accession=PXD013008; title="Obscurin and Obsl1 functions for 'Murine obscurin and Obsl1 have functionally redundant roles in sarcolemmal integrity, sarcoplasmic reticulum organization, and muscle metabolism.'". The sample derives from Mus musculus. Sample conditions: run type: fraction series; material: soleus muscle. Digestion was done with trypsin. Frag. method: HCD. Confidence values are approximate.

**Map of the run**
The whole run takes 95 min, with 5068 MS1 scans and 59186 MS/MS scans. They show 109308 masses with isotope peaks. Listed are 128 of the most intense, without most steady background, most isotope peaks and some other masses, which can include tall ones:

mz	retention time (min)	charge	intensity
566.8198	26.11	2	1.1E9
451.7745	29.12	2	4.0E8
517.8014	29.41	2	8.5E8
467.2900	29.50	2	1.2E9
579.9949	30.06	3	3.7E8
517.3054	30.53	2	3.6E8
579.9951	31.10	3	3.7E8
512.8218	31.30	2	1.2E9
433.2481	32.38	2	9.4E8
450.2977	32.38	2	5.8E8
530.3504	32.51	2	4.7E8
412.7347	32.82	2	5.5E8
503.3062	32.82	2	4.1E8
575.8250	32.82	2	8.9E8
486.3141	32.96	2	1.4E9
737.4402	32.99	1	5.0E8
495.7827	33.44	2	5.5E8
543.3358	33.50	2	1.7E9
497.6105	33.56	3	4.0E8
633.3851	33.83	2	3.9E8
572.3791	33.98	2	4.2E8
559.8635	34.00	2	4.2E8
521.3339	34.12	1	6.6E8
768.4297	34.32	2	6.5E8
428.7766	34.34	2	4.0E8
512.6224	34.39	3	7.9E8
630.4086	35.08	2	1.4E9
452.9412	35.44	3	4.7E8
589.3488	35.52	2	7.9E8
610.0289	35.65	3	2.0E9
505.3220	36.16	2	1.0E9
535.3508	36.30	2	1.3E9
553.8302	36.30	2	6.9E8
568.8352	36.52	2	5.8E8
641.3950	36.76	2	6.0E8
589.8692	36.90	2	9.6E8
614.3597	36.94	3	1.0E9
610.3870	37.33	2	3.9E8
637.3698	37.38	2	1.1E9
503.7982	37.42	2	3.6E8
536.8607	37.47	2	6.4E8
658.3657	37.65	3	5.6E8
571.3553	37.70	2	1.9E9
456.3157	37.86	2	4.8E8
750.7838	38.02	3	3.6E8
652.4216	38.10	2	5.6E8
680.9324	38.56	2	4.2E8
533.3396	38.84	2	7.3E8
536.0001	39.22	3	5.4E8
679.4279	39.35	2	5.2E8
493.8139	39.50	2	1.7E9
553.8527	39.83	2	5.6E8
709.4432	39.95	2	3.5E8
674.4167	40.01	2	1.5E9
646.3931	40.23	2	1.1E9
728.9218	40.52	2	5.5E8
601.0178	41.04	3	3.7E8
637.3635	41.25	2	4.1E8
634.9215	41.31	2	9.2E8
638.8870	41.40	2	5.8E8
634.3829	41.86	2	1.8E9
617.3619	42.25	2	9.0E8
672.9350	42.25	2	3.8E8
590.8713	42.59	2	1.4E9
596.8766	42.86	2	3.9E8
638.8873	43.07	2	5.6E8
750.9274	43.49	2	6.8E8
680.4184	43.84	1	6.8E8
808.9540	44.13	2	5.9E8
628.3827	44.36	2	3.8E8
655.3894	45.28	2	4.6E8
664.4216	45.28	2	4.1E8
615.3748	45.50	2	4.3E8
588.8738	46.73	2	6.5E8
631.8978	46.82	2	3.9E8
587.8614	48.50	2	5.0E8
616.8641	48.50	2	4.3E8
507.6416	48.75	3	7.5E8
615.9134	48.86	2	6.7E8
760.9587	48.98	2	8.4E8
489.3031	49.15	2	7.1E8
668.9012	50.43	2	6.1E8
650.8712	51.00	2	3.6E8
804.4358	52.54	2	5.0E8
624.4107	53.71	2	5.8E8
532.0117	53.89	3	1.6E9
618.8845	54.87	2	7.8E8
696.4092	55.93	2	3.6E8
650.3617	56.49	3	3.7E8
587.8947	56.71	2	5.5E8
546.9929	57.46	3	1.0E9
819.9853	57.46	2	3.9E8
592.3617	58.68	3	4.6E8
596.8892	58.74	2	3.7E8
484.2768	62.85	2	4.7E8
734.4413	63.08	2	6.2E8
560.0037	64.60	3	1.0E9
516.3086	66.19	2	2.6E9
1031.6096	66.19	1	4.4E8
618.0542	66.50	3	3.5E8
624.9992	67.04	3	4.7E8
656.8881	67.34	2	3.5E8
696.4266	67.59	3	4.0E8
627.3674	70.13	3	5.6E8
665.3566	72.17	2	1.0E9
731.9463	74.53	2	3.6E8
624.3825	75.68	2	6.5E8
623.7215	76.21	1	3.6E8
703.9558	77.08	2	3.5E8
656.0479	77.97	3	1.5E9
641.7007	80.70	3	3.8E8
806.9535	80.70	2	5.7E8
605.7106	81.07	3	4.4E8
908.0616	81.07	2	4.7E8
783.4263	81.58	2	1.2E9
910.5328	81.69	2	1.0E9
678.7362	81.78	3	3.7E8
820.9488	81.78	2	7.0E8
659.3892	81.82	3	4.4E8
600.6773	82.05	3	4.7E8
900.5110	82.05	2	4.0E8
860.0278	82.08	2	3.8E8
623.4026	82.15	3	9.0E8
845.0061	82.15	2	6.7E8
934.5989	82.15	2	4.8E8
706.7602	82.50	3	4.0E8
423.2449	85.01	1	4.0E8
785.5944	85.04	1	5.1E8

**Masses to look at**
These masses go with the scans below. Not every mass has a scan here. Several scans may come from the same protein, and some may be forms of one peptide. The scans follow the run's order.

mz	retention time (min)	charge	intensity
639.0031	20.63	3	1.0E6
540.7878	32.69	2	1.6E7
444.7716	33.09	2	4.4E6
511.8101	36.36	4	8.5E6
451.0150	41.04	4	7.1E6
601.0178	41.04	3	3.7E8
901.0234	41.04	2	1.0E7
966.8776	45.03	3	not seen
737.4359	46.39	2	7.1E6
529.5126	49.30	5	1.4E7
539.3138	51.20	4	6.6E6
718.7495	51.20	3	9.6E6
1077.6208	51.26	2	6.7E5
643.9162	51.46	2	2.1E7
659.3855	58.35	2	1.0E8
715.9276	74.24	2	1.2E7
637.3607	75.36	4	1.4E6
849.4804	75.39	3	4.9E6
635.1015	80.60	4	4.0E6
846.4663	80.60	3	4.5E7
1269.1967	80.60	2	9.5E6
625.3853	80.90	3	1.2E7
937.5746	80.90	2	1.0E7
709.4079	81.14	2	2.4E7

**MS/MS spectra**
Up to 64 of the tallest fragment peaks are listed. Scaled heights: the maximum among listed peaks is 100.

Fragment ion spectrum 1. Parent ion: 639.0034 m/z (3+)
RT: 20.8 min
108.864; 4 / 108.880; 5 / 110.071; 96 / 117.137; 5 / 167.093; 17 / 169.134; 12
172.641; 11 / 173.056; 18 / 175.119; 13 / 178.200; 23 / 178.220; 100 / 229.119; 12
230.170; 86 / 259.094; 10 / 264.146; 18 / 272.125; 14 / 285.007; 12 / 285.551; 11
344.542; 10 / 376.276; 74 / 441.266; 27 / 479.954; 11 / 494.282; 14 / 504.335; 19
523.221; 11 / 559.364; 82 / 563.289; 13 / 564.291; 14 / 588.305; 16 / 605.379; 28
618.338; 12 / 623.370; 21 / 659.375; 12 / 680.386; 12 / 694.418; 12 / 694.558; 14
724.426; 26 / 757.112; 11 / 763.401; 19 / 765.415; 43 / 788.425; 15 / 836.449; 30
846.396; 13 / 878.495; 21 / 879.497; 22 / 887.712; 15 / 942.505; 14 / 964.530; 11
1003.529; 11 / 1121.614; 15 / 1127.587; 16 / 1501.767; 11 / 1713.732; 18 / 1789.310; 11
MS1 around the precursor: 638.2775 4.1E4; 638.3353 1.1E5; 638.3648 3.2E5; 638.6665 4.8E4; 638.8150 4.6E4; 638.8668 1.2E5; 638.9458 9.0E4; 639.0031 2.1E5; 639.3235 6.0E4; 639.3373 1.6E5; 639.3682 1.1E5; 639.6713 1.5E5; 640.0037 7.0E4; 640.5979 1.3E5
Peptide call: [TMT6plex]-PNM[Oxidation]VTPGHAC[Carbamidomethyl]TQK[TMT6plex]
Assignment confidence: very high, 99%
What each peak is: 110.071: imm. H | 230.170: tag ion | 376.276: y1 | 765.415: y4 | 836.449: y5 | 605.379: y3 | 441.266: b2 | 879.497: b7-CH4SO M+1 | 878.495: b7-CH4SO | 623.370: b4-CH4SO | 504.335: y2 | 588.305: b3 | 1127.587: y8 | 788.425: b5 | 564.291: y8++ | 942.505: b7

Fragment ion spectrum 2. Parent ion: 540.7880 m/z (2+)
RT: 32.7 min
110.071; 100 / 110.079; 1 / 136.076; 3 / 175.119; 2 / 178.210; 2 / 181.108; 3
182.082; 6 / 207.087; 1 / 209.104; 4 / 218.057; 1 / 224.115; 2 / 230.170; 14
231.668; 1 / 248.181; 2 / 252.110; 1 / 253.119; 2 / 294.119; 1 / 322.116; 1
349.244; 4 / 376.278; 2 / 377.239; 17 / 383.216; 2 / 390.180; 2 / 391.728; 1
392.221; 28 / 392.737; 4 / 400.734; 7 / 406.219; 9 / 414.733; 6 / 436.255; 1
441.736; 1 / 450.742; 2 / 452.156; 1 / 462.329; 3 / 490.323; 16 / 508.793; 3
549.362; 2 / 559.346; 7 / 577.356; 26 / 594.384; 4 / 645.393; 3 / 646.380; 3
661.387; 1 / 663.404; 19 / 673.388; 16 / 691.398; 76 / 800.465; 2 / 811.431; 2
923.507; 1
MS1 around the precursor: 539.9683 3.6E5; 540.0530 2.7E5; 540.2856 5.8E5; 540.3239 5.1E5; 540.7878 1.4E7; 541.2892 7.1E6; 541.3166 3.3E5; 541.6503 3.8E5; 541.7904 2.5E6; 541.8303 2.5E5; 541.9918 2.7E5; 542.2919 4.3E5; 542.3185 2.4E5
Peptide call: [TMT6plex]-FISNHAY
Assignment confidence: very high, 98%
What each peak is: 110.071: imm. H | 691.398: b4 | 577.356: b3 | 663.404: a4 | 377.239: b1 | 490.323: b2 | 673.388: b4-H2O | 230.170: tag ion | 406.219: b5-NH3++ | 559.346: b3-H2O | 414.733: b5++ | 182.082: y1 | 349.244: a1 | 209.104: int HA | 462.329: a2 | 181.108: int HA-CO | 136.076: imm. Y | 253.119: y2 | 549.362: a3 | 390.180: y3 | 811.431: b5-NH3 | 224.115: int NH-CO | 252.110: int NH | 441.736: b6-NH3++

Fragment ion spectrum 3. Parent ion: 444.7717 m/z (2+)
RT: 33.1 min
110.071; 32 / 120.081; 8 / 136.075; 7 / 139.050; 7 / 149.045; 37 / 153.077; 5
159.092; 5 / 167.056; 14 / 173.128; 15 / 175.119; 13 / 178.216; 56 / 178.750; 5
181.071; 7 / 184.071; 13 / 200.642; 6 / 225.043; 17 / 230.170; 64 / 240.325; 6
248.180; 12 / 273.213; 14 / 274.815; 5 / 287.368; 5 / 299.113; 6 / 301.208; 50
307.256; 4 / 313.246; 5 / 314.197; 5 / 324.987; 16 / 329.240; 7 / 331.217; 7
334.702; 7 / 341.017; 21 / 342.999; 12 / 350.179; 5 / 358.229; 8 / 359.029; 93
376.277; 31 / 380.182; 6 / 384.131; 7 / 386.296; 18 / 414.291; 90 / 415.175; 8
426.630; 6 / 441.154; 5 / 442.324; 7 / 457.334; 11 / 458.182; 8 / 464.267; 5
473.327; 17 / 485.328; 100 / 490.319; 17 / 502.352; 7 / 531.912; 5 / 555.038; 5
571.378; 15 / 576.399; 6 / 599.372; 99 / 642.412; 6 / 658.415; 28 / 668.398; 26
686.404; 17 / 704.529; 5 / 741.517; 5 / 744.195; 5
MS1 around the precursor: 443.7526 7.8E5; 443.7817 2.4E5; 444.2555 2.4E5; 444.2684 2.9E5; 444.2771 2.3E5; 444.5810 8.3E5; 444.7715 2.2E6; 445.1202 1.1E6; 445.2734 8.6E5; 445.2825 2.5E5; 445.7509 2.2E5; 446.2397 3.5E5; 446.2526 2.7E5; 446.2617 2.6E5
Peptide call: [TMT6plex]-ALANSLA
Assignment confidence: high, 85%
What each peak is: 485.328: b3 | 599.372: b4 | 414.291: b2 | 230.170: tag ion | 301.208: b1 | 668.398: b5-H2O | 386.296: a2 | 686.404: b5 | 571.378: a4 | 273.213: a1 | 457.334: a3

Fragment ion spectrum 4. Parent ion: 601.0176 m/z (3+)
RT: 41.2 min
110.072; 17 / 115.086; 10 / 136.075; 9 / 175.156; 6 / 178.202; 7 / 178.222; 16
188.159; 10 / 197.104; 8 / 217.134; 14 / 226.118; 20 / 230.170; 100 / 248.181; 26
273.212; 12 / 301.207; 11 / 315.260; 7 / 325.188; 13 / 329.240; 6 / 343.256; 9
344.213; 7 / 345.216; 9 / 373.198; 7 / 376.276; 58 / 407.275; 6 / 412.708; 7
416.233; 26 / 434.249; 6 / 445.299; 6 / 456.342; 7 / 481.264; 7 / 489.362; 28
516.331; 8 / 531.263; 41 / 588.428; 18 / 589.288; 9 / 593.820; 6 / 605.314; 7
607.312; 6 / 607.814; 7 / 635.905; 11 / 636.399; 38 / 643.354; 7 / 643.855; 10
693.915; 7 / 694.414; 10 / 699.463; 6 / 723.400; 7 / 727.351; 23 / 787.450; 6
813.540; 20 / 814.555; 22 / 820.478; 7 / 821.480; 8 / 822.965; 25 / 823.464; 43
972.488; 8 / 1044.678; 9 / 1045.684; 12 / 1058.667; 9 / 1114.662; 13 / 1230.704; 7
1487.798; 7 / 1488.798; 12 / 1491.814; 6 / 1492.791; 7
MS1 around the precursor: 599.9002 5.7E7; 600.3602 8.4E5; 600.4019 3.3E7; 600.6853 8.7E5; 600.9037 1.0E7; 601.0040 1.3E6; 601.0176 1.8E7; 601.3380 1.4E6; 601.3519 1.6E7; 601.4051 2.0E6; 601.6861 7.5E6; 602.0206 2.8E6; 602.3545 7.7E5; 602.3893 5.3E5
Peptide call: [TMT6plex]-ADDGRPFPQVIK[TMT6plex]
Assignment confidence: very high, 99%
What each peak is: 230.170: tag ion | 376.276: y1 | 531.263: b3 | 489.362: y2 | 416.233: b2 | 727.351: b5-NH3 | 813.540: y5 | 588.428: y3 | 325.188: int PQV | 273.212: a1 | 301.207: b1 | 412.708: b6-NH3++ | 607.814: b9++ M+1 | 407.275: y5++ | 699.463: y4-NH3 | 607.312: b9++

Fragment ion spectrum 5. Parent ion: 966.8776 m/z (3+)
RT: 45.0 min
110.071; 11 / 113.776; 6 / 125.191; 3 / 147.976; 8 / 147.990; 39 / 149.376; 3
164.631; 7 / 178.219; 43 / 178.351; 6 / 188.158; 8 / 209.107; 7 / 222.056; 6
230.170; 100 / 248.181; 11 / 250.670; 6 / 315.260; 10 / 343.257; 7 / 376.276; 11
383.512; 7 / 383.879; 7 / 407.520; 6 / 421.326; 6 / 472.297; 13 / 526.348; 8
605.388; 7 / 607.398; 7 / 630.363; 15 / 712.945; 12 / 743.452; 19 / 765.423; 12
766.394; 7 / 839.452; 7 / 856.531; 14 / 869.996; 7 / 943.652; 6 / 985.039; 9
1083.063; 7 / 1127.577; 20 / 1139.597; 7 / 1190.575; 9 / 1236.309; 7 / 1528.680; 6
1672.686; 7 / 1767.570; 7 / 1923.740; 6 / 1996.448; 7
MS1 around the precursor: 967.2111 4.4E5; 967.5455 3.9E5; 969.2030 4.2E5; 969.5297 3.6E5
Relative to scan 1, this peptide measures about 983.62 Da heavier. The peaks in common include that scan's y1, y3, y4 and y8.
Peptide call: [TMT6plex]-LEGTLLK[TMT6plex]PNM[Oxidation]VTPGHAC[Carbamidomethyl]TQK[TMT6plex]
Assignment confidence: very high, 98%
What each peak is: 230.170: tag ion | 1127.577: y8 | 743.452: b5 | 630.363: b4 | 856.531: b6 | 472.297: b2 | 712.945: b9++ | 765.423: y4 | 110.071: imm. H | 376.276: y1 | 315.260: a1 | 343.257: b1 | 607.398: b7++ | 605.388: y3

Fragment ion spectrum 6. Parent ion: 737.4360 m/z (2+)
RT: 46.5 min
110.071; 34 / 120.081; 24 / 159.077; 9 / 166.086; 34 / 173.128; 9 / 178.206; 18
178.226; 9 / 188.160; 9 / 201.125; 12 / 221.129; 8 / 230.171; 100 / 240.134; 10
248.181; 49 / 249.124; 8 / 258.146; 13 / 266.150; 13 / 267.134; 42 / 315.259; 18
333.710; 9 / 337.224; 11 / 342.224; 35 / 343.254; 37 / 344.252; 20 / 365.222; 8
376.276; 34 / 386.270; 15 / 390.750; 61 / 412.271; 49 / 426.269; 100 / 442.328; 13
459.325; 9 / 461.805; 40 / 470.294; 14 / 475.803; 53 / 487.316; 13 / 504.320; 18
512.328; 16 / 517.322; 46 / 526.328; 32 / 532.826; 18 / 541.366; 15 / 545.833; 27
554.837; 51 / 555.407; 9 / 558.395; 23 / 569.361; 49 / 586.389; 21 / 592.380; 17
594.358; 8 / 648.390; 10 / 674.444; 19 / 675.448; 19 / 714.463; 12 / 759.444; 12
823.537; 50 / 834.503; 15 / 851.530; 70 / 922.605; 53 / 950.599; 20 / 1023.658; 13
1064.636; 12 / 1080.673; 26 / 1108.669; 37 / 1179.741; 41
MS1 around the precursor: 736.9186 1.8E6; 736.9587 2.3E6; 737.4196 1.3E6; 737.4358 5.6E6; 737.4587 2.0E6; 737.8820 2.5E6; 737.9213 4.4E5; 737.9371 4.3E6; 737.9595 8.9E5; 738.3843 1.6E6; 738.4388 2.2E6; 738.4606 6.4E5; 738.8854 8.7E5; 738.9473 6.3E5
Peptide call: [TMT6plex]-RTVPPAVTGVTF
Assignment confidence: very high, 99%
What each peak is: 426.269: b6++ | 230.171: tag ion | 851.530: b6 | 922.605: a7 | 475.803: b7++ | 554.837: b9++ | 823.537: a6 | 569.361: b3-NH3 | 517.322: b8-H2O++ | 267.134: y2 | 1108.669: b9 | 166.086: y1 | 526.328: b8++ | 545.833: b9-H2O++ | 1080.673: a9 | 120.081: imm. F | 558.395: a3 | 586.389: b3 | 950.599: b7 | 834.503: b6-NH3 | 386.270: b1 | 470.294: b2-NH3 | 258.146: int VTG | 487.316: b2 | 266.150: int PPA | 201.125: int TV | 240.134: int VTG-H2O | 159.077: int TG | 173.128: int TV-CO | 459.325: a2 | 249.124: y2-H2O

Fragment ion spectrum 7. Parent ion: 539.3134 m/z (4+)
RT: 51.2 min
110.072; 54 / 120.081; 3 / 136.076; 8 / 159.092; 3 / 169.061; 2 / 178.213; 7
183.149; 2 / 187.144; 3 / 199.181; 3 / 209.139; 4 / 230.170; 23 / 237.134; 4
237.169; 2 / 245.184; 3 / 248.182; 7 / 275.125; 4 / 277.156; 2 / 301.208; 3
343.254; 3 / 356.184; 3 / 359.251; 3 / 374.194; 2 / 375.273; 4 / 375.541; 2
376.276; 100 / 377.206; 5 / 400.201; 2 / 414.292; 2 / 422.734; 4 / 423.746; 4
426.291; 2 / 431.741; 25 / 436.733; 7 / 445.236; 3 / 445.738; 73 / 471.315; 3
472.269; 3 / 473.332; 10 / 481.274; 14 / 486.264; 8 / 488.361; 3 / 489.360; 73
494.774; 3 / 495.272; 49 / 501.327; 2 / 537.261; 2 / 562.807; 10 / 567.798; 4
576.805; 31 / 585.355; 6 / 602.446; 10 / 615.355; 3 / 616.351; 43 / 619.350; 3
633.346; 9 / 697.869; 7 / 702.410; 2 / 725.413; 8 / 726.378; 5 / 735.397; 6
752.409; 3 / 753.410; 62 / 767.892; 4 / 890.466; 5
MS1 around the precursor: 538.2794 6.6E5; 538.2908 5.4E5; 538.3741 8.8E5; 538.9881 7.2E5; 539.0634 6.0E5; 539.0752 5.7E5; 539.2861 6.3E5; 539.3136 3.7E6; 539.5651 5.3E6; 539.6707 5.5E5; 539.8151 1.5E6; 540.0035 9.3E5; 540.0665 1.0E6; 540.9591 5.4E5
Peptide call: [TMT6plex]-ALSDHHVYLEGTLLK[TMT6plex]
Assignment confidence: very high, 99%
What each peak is: 376.276: y1 | 445.738: b6++ | 489.360: y2 | 753.410: b5 | 110.072: imm. H | 495.272: b7++ | 616.351: b4 | 576.805: b8++ | 230.170: tag ion | 473.332: a3 | 602.446: y3 | 633.346: b9++ | 725.413: a5 | 136.076: imm. Y | 486.264: b7-H2O++ | 436.733: b6-H2O++ | 697.869: b10++ | 735.397: b5-H2O | 377.206: b5++ | 890.466: b6 | 726.378: b11++ | 767.892: b12-H2O++ | 275.125: int HH | 567.798: b8-H2O++ | 237.134: int HV | 209.139: int HV-CO | 301.208: b1 | 359.251: y1-NH3 | 245.184: y2++ | 501.327: b3 | 414.292: b2 | 537.261: int HHVY | 277.156: int YL | 400.201: int HVY | 374.194: int HHV

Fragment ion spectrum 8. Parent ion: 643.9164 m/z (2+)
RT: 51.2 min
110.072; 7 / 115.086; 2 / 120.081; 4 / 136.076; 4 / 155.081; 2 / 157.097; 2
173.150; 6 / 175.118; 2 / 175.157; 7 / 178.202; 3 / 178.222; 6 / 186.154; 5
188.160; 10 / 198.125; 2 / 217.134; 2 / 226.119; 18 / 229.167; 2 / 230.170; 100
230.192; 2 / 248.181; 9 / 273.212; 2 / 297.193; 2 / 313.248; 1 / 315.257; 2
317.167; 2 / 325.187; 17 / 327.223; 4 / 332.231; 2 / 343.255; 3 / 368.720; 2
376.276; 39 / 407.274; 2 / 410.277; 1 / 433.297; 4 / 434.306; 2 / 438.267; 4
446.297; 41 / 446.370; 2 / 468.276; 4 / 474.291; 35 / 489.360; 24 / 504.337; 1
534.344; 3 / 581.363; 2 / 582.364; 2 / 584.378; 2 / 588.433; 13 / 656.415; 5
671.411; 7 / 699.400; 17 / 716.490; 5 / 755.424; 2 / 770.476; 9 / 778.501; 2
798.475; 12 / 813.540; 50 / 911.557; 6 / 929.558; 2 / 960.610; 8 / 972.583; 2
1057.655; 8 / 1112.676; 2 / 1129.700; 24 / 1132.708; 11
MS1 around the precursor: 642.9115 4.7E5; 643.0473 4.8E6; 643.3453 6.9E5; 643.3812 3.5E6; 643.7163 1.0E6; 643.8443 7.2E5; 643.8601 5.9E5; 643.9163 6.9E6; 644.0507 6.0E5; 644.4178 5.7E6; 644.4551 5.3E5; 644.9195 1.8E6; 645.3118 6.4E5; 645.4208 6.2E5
Relative to scan 4, the neutral mass is about 514.21 Da lighter. Recurring here: that scan's y1, y2, y3, y5 and y5++.
Peptide call: [TMT6plex]-PFPQVIK[TMT6plex]
Assignment confidence: very high, 99%
What each peak is: 230.170: tag ion | 813.540: y5 | 446.297: a2 | 376.276: y1 | 474.291: b2 | 489.360: y2 | 226.119: int PQ | 325.187: int PQV | 699.400: b4 | 588.433: y3 | 798.475: b5 | 770.476: a5 | 960.610: y6 | 671.411: a4 | 911.557: b6 | 716.490: y4 | 120.081: imm. F | 327.223: b1 | 407.274: y5++ | 198.125: int PQ-CO

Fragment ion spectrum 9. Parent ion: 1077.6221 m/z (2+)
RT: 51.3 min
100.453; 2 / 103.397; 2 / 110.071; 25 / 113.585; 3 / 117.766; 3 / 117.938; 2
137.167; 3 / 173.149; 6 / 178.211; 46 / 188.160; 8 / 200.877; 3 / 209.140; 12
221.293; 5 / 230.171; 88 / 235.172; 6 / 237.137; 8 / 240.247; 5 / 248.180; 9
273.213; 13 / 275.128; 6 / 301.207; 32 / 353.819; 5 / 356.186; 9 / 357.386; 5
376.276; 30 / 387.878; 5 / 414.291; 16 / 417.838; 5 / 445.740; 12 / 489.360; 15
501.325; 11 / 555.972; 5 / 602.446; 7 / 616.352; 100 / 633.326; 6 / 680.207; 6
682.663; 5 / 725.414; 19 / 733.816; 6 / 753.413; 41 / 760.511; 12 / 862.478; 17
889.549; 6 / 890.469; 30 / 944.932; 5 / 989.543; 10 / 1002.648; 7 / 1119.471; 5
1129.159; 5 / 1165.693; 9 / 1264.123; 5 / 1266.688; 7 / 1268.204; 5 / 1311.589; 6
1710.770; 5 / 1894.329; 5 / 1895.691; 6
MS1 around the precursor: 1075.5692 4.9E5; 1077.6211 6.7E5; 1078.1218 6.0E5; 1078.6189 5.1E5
The same neutral mass as scan 7, at another charge and at about the same time. The peaks in common include that scan's b2, b3, b4, b5, b6, y1, y2 and y3.
Peptide call: [TMT6plex]-ALSDHHVYLEGTLLK[TMT6plex]
Assignment confidence: very high, 99%
What each peak is: 616.352: b4 | 230.171: tag ion | 753.413: b5 | 301.207: b1 | 376.276: y1 | 890.469: b6 | 110.071: imm. H | 725.414: a5 | 862.478: y13-NH3++ | 414.291: b2 | 489.360: y2 | 273.213: a1 | 760.511: y5 | 209.140: int HV-CO | 501.325: b3 | 989.543: b7 | 1165.693: y8 | 237.137: int HV | 1002.648: y7 | 602.446: y3 | 889.549: y6

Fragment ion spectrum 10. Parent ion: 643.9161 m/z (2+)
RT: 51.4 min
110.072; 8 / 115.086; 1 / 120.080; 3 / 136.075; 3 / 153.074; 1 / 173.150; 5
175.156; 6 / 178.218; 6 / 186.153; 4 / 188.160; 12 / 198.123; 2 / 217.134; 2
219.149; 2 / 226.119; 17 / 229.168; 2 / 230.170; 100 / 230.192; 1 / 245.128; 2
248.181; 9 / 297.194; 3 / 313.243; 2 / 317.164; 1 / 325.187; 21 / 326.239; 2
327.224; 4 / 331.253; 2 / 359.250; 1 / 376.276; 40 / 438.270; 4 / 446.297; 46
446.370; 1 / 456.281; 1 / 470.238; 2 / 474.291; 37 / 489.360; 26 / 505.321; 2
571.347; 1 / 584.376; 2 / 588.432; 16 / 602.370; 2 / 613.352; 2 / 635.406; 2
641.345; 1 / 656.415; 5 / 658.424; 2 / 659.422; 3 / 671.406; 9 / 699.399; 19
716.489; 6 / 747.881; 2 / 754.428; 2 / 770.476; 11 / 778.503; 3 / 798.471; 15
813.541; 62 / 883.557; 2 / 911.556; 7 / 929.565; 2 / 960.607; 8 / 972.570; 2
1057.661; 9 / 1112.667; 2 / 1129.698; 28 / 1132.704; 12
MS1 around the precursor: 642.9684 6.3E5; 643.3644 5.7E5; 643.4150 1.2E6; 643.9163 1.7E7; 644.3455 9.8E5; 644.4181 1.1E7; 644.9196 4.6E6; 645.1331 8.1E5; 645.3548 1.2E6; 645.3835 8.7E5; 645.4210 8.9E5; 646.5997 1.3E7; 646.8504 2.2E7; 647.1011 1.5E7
The same precursor as scan 8 and at about the same time. Recurring here: that scan's b5, b6, y1, y2, y3, y4, y5 and y6.
Peptide call: [TMT6plex]-PFPQVIK[TMT6plex]
Assignment confidence: very high, 99%
What each peak is: 230.170: tag ion | 813.541: y5 | 446.297: a2 | 376.276: y1 | 474.291: b2 | 489.360: y2 | 325.187: int PQV | 699.399: b4 | 226.119: int PQ | 588.432: y3 | 798.471: b5 | 770.476: a5 | 671.406: a4 | 960.607: y6 | 911.556: b6 | 716.489: y4 | 438.270: int PQVI | 327.224: b1 | 120.080: imm. F | 883.557: a6 | 198.123: int PQ-CO | 635.406: prec-NH3++ | 245.128: int FP | 217.134: int FP-CO | 571.347: b3 | 456.281: b2-H2O | 359.250: y1-NH3

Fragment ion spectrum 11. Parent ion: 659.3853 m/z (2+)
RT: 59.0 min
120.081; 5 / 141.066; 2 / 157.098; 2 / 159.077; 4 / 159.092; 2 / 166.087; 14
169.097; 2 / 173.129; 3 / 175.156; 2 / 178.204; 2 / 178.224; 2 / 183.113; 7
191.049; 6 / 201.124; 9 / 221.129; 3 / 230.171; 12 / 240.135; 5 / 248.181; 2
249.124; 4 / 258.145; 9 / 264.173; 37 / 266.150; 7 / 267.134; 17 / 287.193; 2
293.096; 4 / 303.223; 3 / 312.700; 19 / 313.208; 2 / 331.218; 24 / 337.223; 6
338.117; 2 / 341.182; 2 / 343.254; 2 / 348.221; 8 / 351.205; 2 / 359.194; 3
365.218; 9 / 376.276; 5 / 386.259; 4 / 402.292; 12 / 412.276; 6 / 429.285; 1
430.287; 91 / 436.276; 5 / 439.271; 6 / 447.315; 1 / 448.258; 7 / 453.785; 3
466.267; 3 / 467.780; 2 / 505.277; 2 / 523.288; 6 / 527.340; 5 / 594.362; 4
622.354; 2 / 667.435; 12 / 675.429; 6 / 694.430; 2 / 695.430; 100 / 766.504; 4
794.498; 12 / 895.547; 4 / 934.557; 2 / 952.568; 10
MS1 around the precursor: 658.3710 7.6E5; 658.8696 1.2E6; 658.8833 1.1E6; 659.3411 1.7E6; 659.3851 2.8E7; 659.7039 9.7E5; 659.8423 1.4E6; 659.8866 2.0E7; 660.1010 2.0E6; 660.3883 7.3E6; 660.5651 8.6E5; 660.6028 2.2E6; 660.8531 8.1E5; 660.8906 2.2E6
Relative to scan 6, the neutral mass is about 156.10 Da lighter. The peaks in common include that scan's y1 and y2. Shifted by that mass: that scan's b2 to 331.218 (b1 here), b3 to 430.287 (b2 here), b6 to 695.430 (b5 here), b7 to 794.498 (b6 here), b9 to 952.568 (b8 here).
Peptide call: [TMT6plex]-TVPPAVTGVTF
Assignment confidence: very high, 99%
What each peak is: 695.430: b5 | 430.287: b2 | 331.218: b1 | 267.134: y2 | 166.087: y1 | 230.171: tag ion | 794.498: b6 | 402.292: a2 | 667.435: a5 | 952.568: b8 | 365.218: int VPPA | 258.145: int VTG | 201.124: int VT | 266.150: int PPA | 183.113: int VT-H2O | 523.288: int PPAVTG | 412.276: b2-H2O | 527.340: b3 | 120.081: imm. F | 240.135: int VTG-H2O | 895.547: b7 | 766.504: a6 | 159.077: int TG | 249.124: y2-H2O | 303.223: a1 | 359.194: int TGVT | 466.267: int PPAVT | 173.129: int VT-CO | 157.098: int GV | 934.557: b8-H2O | 169.097: int PA | 141.066: int TG-H2O

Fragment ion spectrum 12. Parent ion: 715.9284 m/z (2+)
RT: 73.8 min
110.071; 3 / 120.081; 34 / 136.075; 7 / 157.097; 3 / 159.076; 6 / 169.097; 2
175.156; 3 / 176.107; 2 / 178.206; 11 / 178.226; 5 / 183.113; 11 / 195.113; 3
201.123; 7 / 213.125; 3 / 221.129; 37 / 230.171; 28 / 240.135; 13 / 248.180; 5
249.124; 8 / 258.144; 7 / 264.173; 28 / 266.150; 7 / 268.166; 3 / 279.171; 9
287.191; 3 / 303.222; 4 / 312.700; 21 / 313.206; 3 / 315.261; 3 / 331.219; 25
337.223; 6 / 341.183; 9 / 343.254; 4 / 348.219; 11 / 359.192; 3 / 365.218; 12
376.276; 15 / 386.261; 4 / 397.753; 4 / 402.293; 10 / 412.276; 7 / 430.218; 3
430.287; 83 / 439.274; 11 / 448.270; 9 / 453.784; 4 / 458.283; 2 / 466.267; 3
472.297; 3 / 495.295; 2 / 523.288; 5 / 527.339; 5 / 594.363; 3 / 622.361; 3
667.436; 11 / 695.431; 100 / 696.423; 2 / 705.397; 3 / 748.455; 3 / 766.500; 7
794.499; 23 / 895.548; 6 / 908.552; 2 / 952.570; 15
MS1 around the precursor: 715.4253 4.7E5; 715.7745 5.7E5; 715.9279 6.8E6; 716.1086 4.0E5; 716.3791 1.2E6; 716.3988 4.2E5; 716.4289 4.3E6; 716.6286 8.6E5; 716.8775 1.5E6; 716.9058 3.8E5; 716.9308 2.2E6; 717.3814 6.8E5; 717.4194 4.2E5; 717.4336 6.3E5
Compared with scan 11, this peptide measures about 113.09 Da heavier. Shared peaks include that scan's b1, b2, b3, b5, b6, b7 and b8. Moved by the same mass: scan 11's y1 to 279.171 (y2 here).
Peptide call: [TMT6plex]-TVPPAVTGVTFL
Assignment confidence: very high, 99%
What each peak is: 695.431: b5 | 430.287: b2 | 221.129: int TF-CO | 120.081: imm. F | 230.171: tag ion | 331.219: b1 | 794.499: b6 | 952.570: b8 | 240.135: int VTG-H2O | 365.218: int VPPA | 183.113: int VT-H2O | 667.436: a5 | 402.293: a2 | 279.171: y2 | 249.124: int TF | 266.150: int PPA | 201.123: int VT | 766.500: a6 | 258.144: int VTG | 412.276: b2-H2O | 895.548: b7 | 159.076: int TG | 527.339: b3 | 523.288: int PPAVTG | 303.222: a1 | 466.267: int PPAVT | 195.113: int PP | 157.097: int GV | 268.166: int PAV | 359.192: int TGVT | 169.097: int PA

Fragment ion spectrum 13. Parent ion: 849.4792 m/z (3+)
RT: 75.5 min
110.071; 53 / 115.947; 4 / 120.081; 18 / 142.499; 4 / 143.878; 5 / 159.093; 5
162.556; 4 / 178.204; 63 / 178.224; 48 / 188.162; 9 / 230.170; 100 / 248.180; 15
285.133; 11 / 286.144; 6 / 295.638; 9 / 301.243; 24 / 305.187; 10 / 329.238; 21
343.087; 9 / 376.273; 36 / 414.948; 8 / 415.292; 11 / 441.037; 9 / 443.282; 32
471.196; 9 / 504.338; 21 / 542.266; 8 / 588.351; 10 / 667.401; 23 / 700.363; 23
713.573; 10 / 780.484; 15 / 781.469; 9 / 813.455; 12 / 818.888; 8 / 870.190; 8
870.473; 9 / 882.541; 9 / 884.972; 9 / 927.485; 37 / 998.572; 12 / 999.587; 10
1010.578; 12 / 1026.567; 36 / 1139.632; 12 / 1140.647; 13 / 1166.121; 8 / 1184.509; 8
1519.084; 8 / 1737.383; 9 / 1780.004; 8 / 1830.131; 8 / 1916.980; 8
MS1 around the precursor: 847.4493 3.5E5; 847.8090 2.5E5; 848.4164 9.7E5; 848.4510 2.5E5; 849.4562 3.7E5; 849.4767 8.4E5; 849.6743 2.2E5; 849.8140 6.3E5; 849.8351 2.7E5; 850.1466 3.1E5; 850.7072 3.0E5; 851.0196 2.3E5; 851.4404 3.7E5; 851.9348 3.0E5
Peptide call: [TMT6plex]-VNPC[Carbamidomethyl]IGGVILFHETLYQK[TMT6plex]
Assignment confidence: very high, 99%
What each peak is: 230.170: tag ion | 110.071: imm. H | 927.485: b7 | 376.273: y1 | 1026.567: b8 | 443.282: b2 | 301.243: a1 | 700.363: b4 | 667.401: y3 | 329.238: b1 | 504.338: y2 | 120.081: imm. F | 780.484: y4 | 998.572: a8 | 1139.632: b9 | 813.455: b5 | 1010.578: y6 | 285.133: int FH | 415.292: a2 | 870.473: b6

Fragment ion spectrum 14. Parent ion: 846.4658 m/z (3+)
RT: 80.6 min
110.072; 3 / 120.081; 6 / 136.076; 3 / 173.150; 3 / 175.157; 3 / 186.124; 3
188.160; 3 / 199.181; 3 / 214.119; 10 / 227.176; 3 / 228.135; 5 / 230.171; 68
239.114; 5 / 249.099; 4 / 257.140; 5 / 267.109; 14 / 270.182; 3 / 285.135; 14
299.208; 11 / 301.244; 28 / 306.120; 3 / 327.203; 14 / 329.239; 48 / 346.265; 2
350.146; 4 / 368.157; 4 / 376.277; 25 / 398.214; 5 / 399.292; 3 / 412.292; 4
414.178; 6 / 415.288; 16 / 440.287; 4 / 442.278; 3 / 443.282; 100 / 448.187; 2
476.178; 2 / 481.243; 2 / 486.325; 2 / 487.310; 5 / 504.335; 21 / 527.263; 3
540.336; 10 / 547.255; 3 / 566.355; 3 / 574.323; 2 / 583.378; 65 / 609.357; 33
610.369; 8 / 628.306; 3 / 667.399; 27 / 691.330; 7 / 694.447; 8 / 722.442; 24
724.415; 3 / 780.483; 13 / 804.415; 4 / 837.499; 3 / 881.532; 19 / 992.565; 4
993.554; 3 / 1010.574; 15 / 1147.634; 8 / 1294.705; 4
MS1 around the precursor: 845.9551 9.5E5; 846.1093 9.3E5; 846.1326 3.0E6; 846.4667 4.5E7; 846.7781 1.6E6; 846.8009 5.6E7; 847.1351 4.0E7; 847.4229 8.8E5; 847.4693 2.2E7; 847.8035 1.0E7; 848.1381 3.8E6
Against scan 13, the neutral mass is about 9.04 Da lighter. The peaks in common include that scan's b1, b2, y1, y2, y3, y4 and y6. Shifted by that mass: scan 13's b4 to 691.330, b5 to 804.415.
Peptide call: [TMT6plex]-VNPC[Trioxidation]IGGVILFHETLYQK[TMT6plex]
Assignment confidence: high, 90%
What each peak is: 443.282: b2 | 230.171: tag ion | 329.239: b1 | 301.244: a1 | 667.399: y3 | 376.277: y1 | 504.335: y2 | 881.532: y5 | 415.288: a2 | 1010.574: y6 | 267.109: int HE | 327.203: int IGGV | 285.135: int FH | 780.483: y4 | 214.119: int GGV | 540.336: b3 | 1147.634: y7 | 691.330: b4 | 120.081: imm. F | 414.178: int FHE | 239.114: int HE-CO | 257.140: int FH-CO | 487.310: y2-NH3 | 228.135: int IGG | 804.415: b5 | 249.099: int HE-H2O | 992.565: y6-H2O | 1294.705: y8 | 368.157: int HET | 350.146: int HET-H2O | 110.072: imm. H | 227.176: int IL | 993.554: y6-NH3 | 199.181: int IL-CO | 136.076: imm. Y | 270.182: int GVI | 527.263: int LFHE | 486.325: y2-H2O | 574.323: y7++ | 481.243: int HETL | 476.178: int NPC[Trioxidation]I

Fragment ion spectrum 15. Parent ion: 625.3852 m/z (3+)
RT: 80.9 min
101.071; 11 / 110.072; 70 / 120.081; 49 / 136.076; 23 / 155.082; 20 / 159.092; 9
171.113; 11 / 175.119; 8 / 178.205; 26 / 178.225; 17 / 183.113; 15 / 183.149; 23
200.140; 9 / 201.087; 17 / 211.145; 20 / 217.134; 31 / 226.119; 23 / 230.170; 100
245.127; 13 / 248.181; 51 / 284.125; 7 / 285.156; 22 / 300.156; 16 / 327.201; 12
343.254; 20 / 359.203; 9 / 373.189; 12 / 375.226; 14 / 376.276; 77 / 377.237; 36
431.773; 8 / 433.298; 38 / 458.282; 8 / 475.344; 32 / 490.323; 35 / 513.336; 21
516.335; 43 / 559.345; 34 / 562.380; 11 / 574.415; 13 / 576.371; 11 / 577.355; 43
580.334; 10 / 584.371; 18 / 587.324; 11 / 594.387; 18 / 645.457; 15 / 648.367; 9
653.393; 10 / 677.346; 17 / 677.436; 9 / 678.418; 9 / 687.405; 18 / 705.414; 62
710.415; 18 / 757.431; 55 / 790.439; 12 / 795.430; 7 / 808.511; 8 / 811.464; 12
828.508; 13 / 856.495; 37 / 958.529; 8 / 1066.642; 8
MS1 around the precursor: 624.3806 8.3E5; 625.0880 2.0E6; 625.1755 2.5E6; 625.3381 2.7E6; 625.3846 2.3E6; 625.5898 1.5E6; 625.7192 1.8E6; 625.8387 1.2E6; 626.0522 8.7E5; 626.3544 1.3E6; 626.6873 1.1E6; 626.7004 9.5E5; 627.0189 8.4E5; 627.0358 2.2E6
Peptide call: [TMT6plex]-LDELGVPLYAVVK[TMT6plex]
Assignment confidence: very high, 99%
What each peak is: 230.170: tag ion | 376.276: y1 | 757.431: b5 | 856.495: b6 | 475.344: y2 | 136.076: imm. Y | 343.254: b1 | 300.156: int ELG | 645.457: y4 | 574.415: y3 | 828.508: a6 | 587.324: b3 | 458.282: b2 | 1066.642: b8 | 808.511: y5

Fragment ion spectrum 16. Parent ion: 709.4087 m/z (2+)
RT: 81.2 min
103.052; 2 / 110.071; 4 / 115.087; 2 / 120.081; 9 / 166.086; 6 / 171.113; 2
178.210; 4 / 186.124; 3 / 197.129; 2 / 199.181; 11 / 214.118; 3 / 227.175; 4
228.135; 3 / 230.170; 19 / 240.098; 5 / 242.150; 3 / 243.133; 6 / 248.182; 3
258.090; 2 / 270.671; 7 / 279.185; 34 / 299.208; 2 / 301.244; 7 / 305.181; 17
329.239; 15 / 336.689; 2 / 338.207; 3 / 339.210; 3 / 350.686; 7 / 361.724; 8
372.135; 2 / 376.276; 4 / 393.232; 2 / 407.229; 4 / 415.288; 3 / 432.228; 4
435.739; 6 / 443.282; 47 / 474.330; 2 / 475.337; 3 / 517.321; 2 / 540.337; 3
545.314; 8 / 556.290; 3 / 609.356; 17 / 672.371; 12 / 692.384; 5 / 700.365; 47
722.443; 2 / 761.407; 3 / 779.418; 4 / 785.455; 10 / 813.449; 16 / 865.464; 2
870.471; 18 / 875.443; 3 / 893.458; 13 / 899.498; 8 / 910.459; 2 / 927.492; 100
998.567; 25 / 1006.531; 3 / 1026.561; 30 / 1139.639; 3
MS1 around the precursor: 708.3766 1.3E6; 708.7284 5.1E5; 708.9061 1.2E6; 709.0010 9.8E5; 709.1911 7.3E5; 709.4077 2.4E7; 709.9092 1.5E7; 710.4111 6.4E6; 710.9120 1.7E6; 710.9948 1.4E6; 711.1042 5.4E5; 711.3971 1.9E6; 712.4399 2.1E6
Compared with scan 13, this peptide measures about 1128.61 Da lighter. The peaks in common include scan 13's b1, b2, b4, b5, b6, b7, b8 and b9.
Peptide call: [TMT6plex]-VNPC[Carbamidomethyl]IGGVILF
Assignment confidence: very high, 99%
What each peak is: 927.492: b7 | 700.365: b4 | 443.282: b2 | 1026.561: b8 | 998.567: a8 | 230.170: tag ion | 870.471: b6 | 813.449: b5 | 329.239: b1 | 672.371: a4 | 199.181: int IL-CO | 785.455: a5 | 120.081: imm. F | 899.498: a7 | 301.244: a1 | 166.086: y1 | 227.175: int IL | 214.118: int GGV | 228.135: int IGG | 1139.639: b9 | 540.337: b3 | 415.288: a2 | 372.135: int NPC[Carbamidomethyl] | 910.459: b7-NH3 | 258.090: int PC[Carbamidomethyl] | 171.113: int IG

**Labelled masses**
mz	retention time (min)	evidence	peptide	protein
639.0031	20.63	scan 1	[TMT6plex]-PNM[Oxidation]VTPGHAC[Carbamidomethyl]TQK[TMT6plex]	Aldoa
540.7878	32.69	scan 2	[TMT6plex]-FISNHAY	Aldoa
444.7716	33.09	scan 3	[TMT6plex]-ALANSLA	Aldoa
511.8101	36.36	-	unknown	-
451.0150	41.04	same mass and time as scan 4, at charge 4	[TMT6plex]-ADDGRPFPQVIK[TMT6plex]	Aldoa
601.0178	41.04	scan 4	[TMT6plex]-ADDGRPFPQVIK[TMT6plex]	Aldoa
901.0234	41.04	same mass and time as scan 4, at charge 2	[TMT6plex]-ADDGRPFPQVIK[TMT6plex]	Aldoa
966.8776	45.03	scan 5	[TMT6plex]-LEGTLLK[TMT6plex]PNM[Oxidation]VTPGHAC[Carbamidomethyl]TQK[TMT6plex]	Aldoa
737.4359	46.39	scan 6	[TMT6plex]-RTVPPAVTGVTF	Aldoa
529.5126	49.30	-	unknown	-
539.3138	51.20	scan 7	[TMT6plex]-ALSDHHVYLEGTLLK[TMT6plex]	Aldoa (or a close relative)
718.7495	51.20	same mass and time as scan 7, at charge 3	[TMT6plex]-ALSDHHVYLEGTLLK[TMT6plex]	Aldoa (or a close relative)
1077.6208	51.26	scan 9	[TMT6plex]-ALSDHHVYLEGTLLK[TMT6plex]	Aldoa (or a close relative)
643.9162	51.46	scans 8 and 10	[TMT6plex]-PFPQVIK[TMT6plex]	Aldoa
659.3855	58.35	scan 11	[TMT6plex]-TVPPAVTGVTF	Aldoa
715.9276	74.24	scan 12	[TMT6plex]-TVPPAVTGVTFL	Aldoa
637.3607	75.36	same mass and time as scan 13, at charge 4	[TMT6plex]-VNPC[Carbamidomethyl]IGGVILFHETLYQK[TMT6plex]	Aldoa
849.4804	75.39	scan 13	[TMT6plex]-VNPC[Carbamidomethyl]IGGVILFHETLYQK[TMT6plex]	Aldoa
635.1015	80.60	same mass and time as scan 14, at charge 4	[TMT6plex]-VNPC[Trioxidation]IGGVILFHETLYQK[TMT6plex]	Aldoa
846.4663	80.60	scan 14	[TMT6plex]-VNPC[Trioxidation]IGGVILFHETLYQK[TMT6plex]	Aldoa
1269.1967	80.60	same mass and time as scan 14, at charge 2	[TMT6plex]-VNPC[Trioxidation]IGGVILFHETLYQK[TMT6plex]	Aldoa
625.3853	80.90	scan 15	[TMT6plex]-LDELGVPLYAVVK[TMT6plex]	Prxl2a
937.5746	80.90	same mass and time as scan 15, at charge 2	[TMT6plex]-LDELGVPLYAVVK[TMT6plex]	Prxl2a
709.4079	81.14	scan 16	[TMT6plex]-VNPC[Carbamidomethyl]IGGVILF	Aldoa

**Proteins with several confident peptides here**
- Scans 1, 2, 3, 4, 5, 6, 7, 8, 9, 10, 11, 12, 13, 14 and 16: 12 peptides of Fructose-bisphosphate aldolase A (Aldoa, P05064). These scans cover residues 70-99, 216-243, 259-271, 332-338 and 358-364 of its 364 residues. 1 of the peptides could also come from a close relative.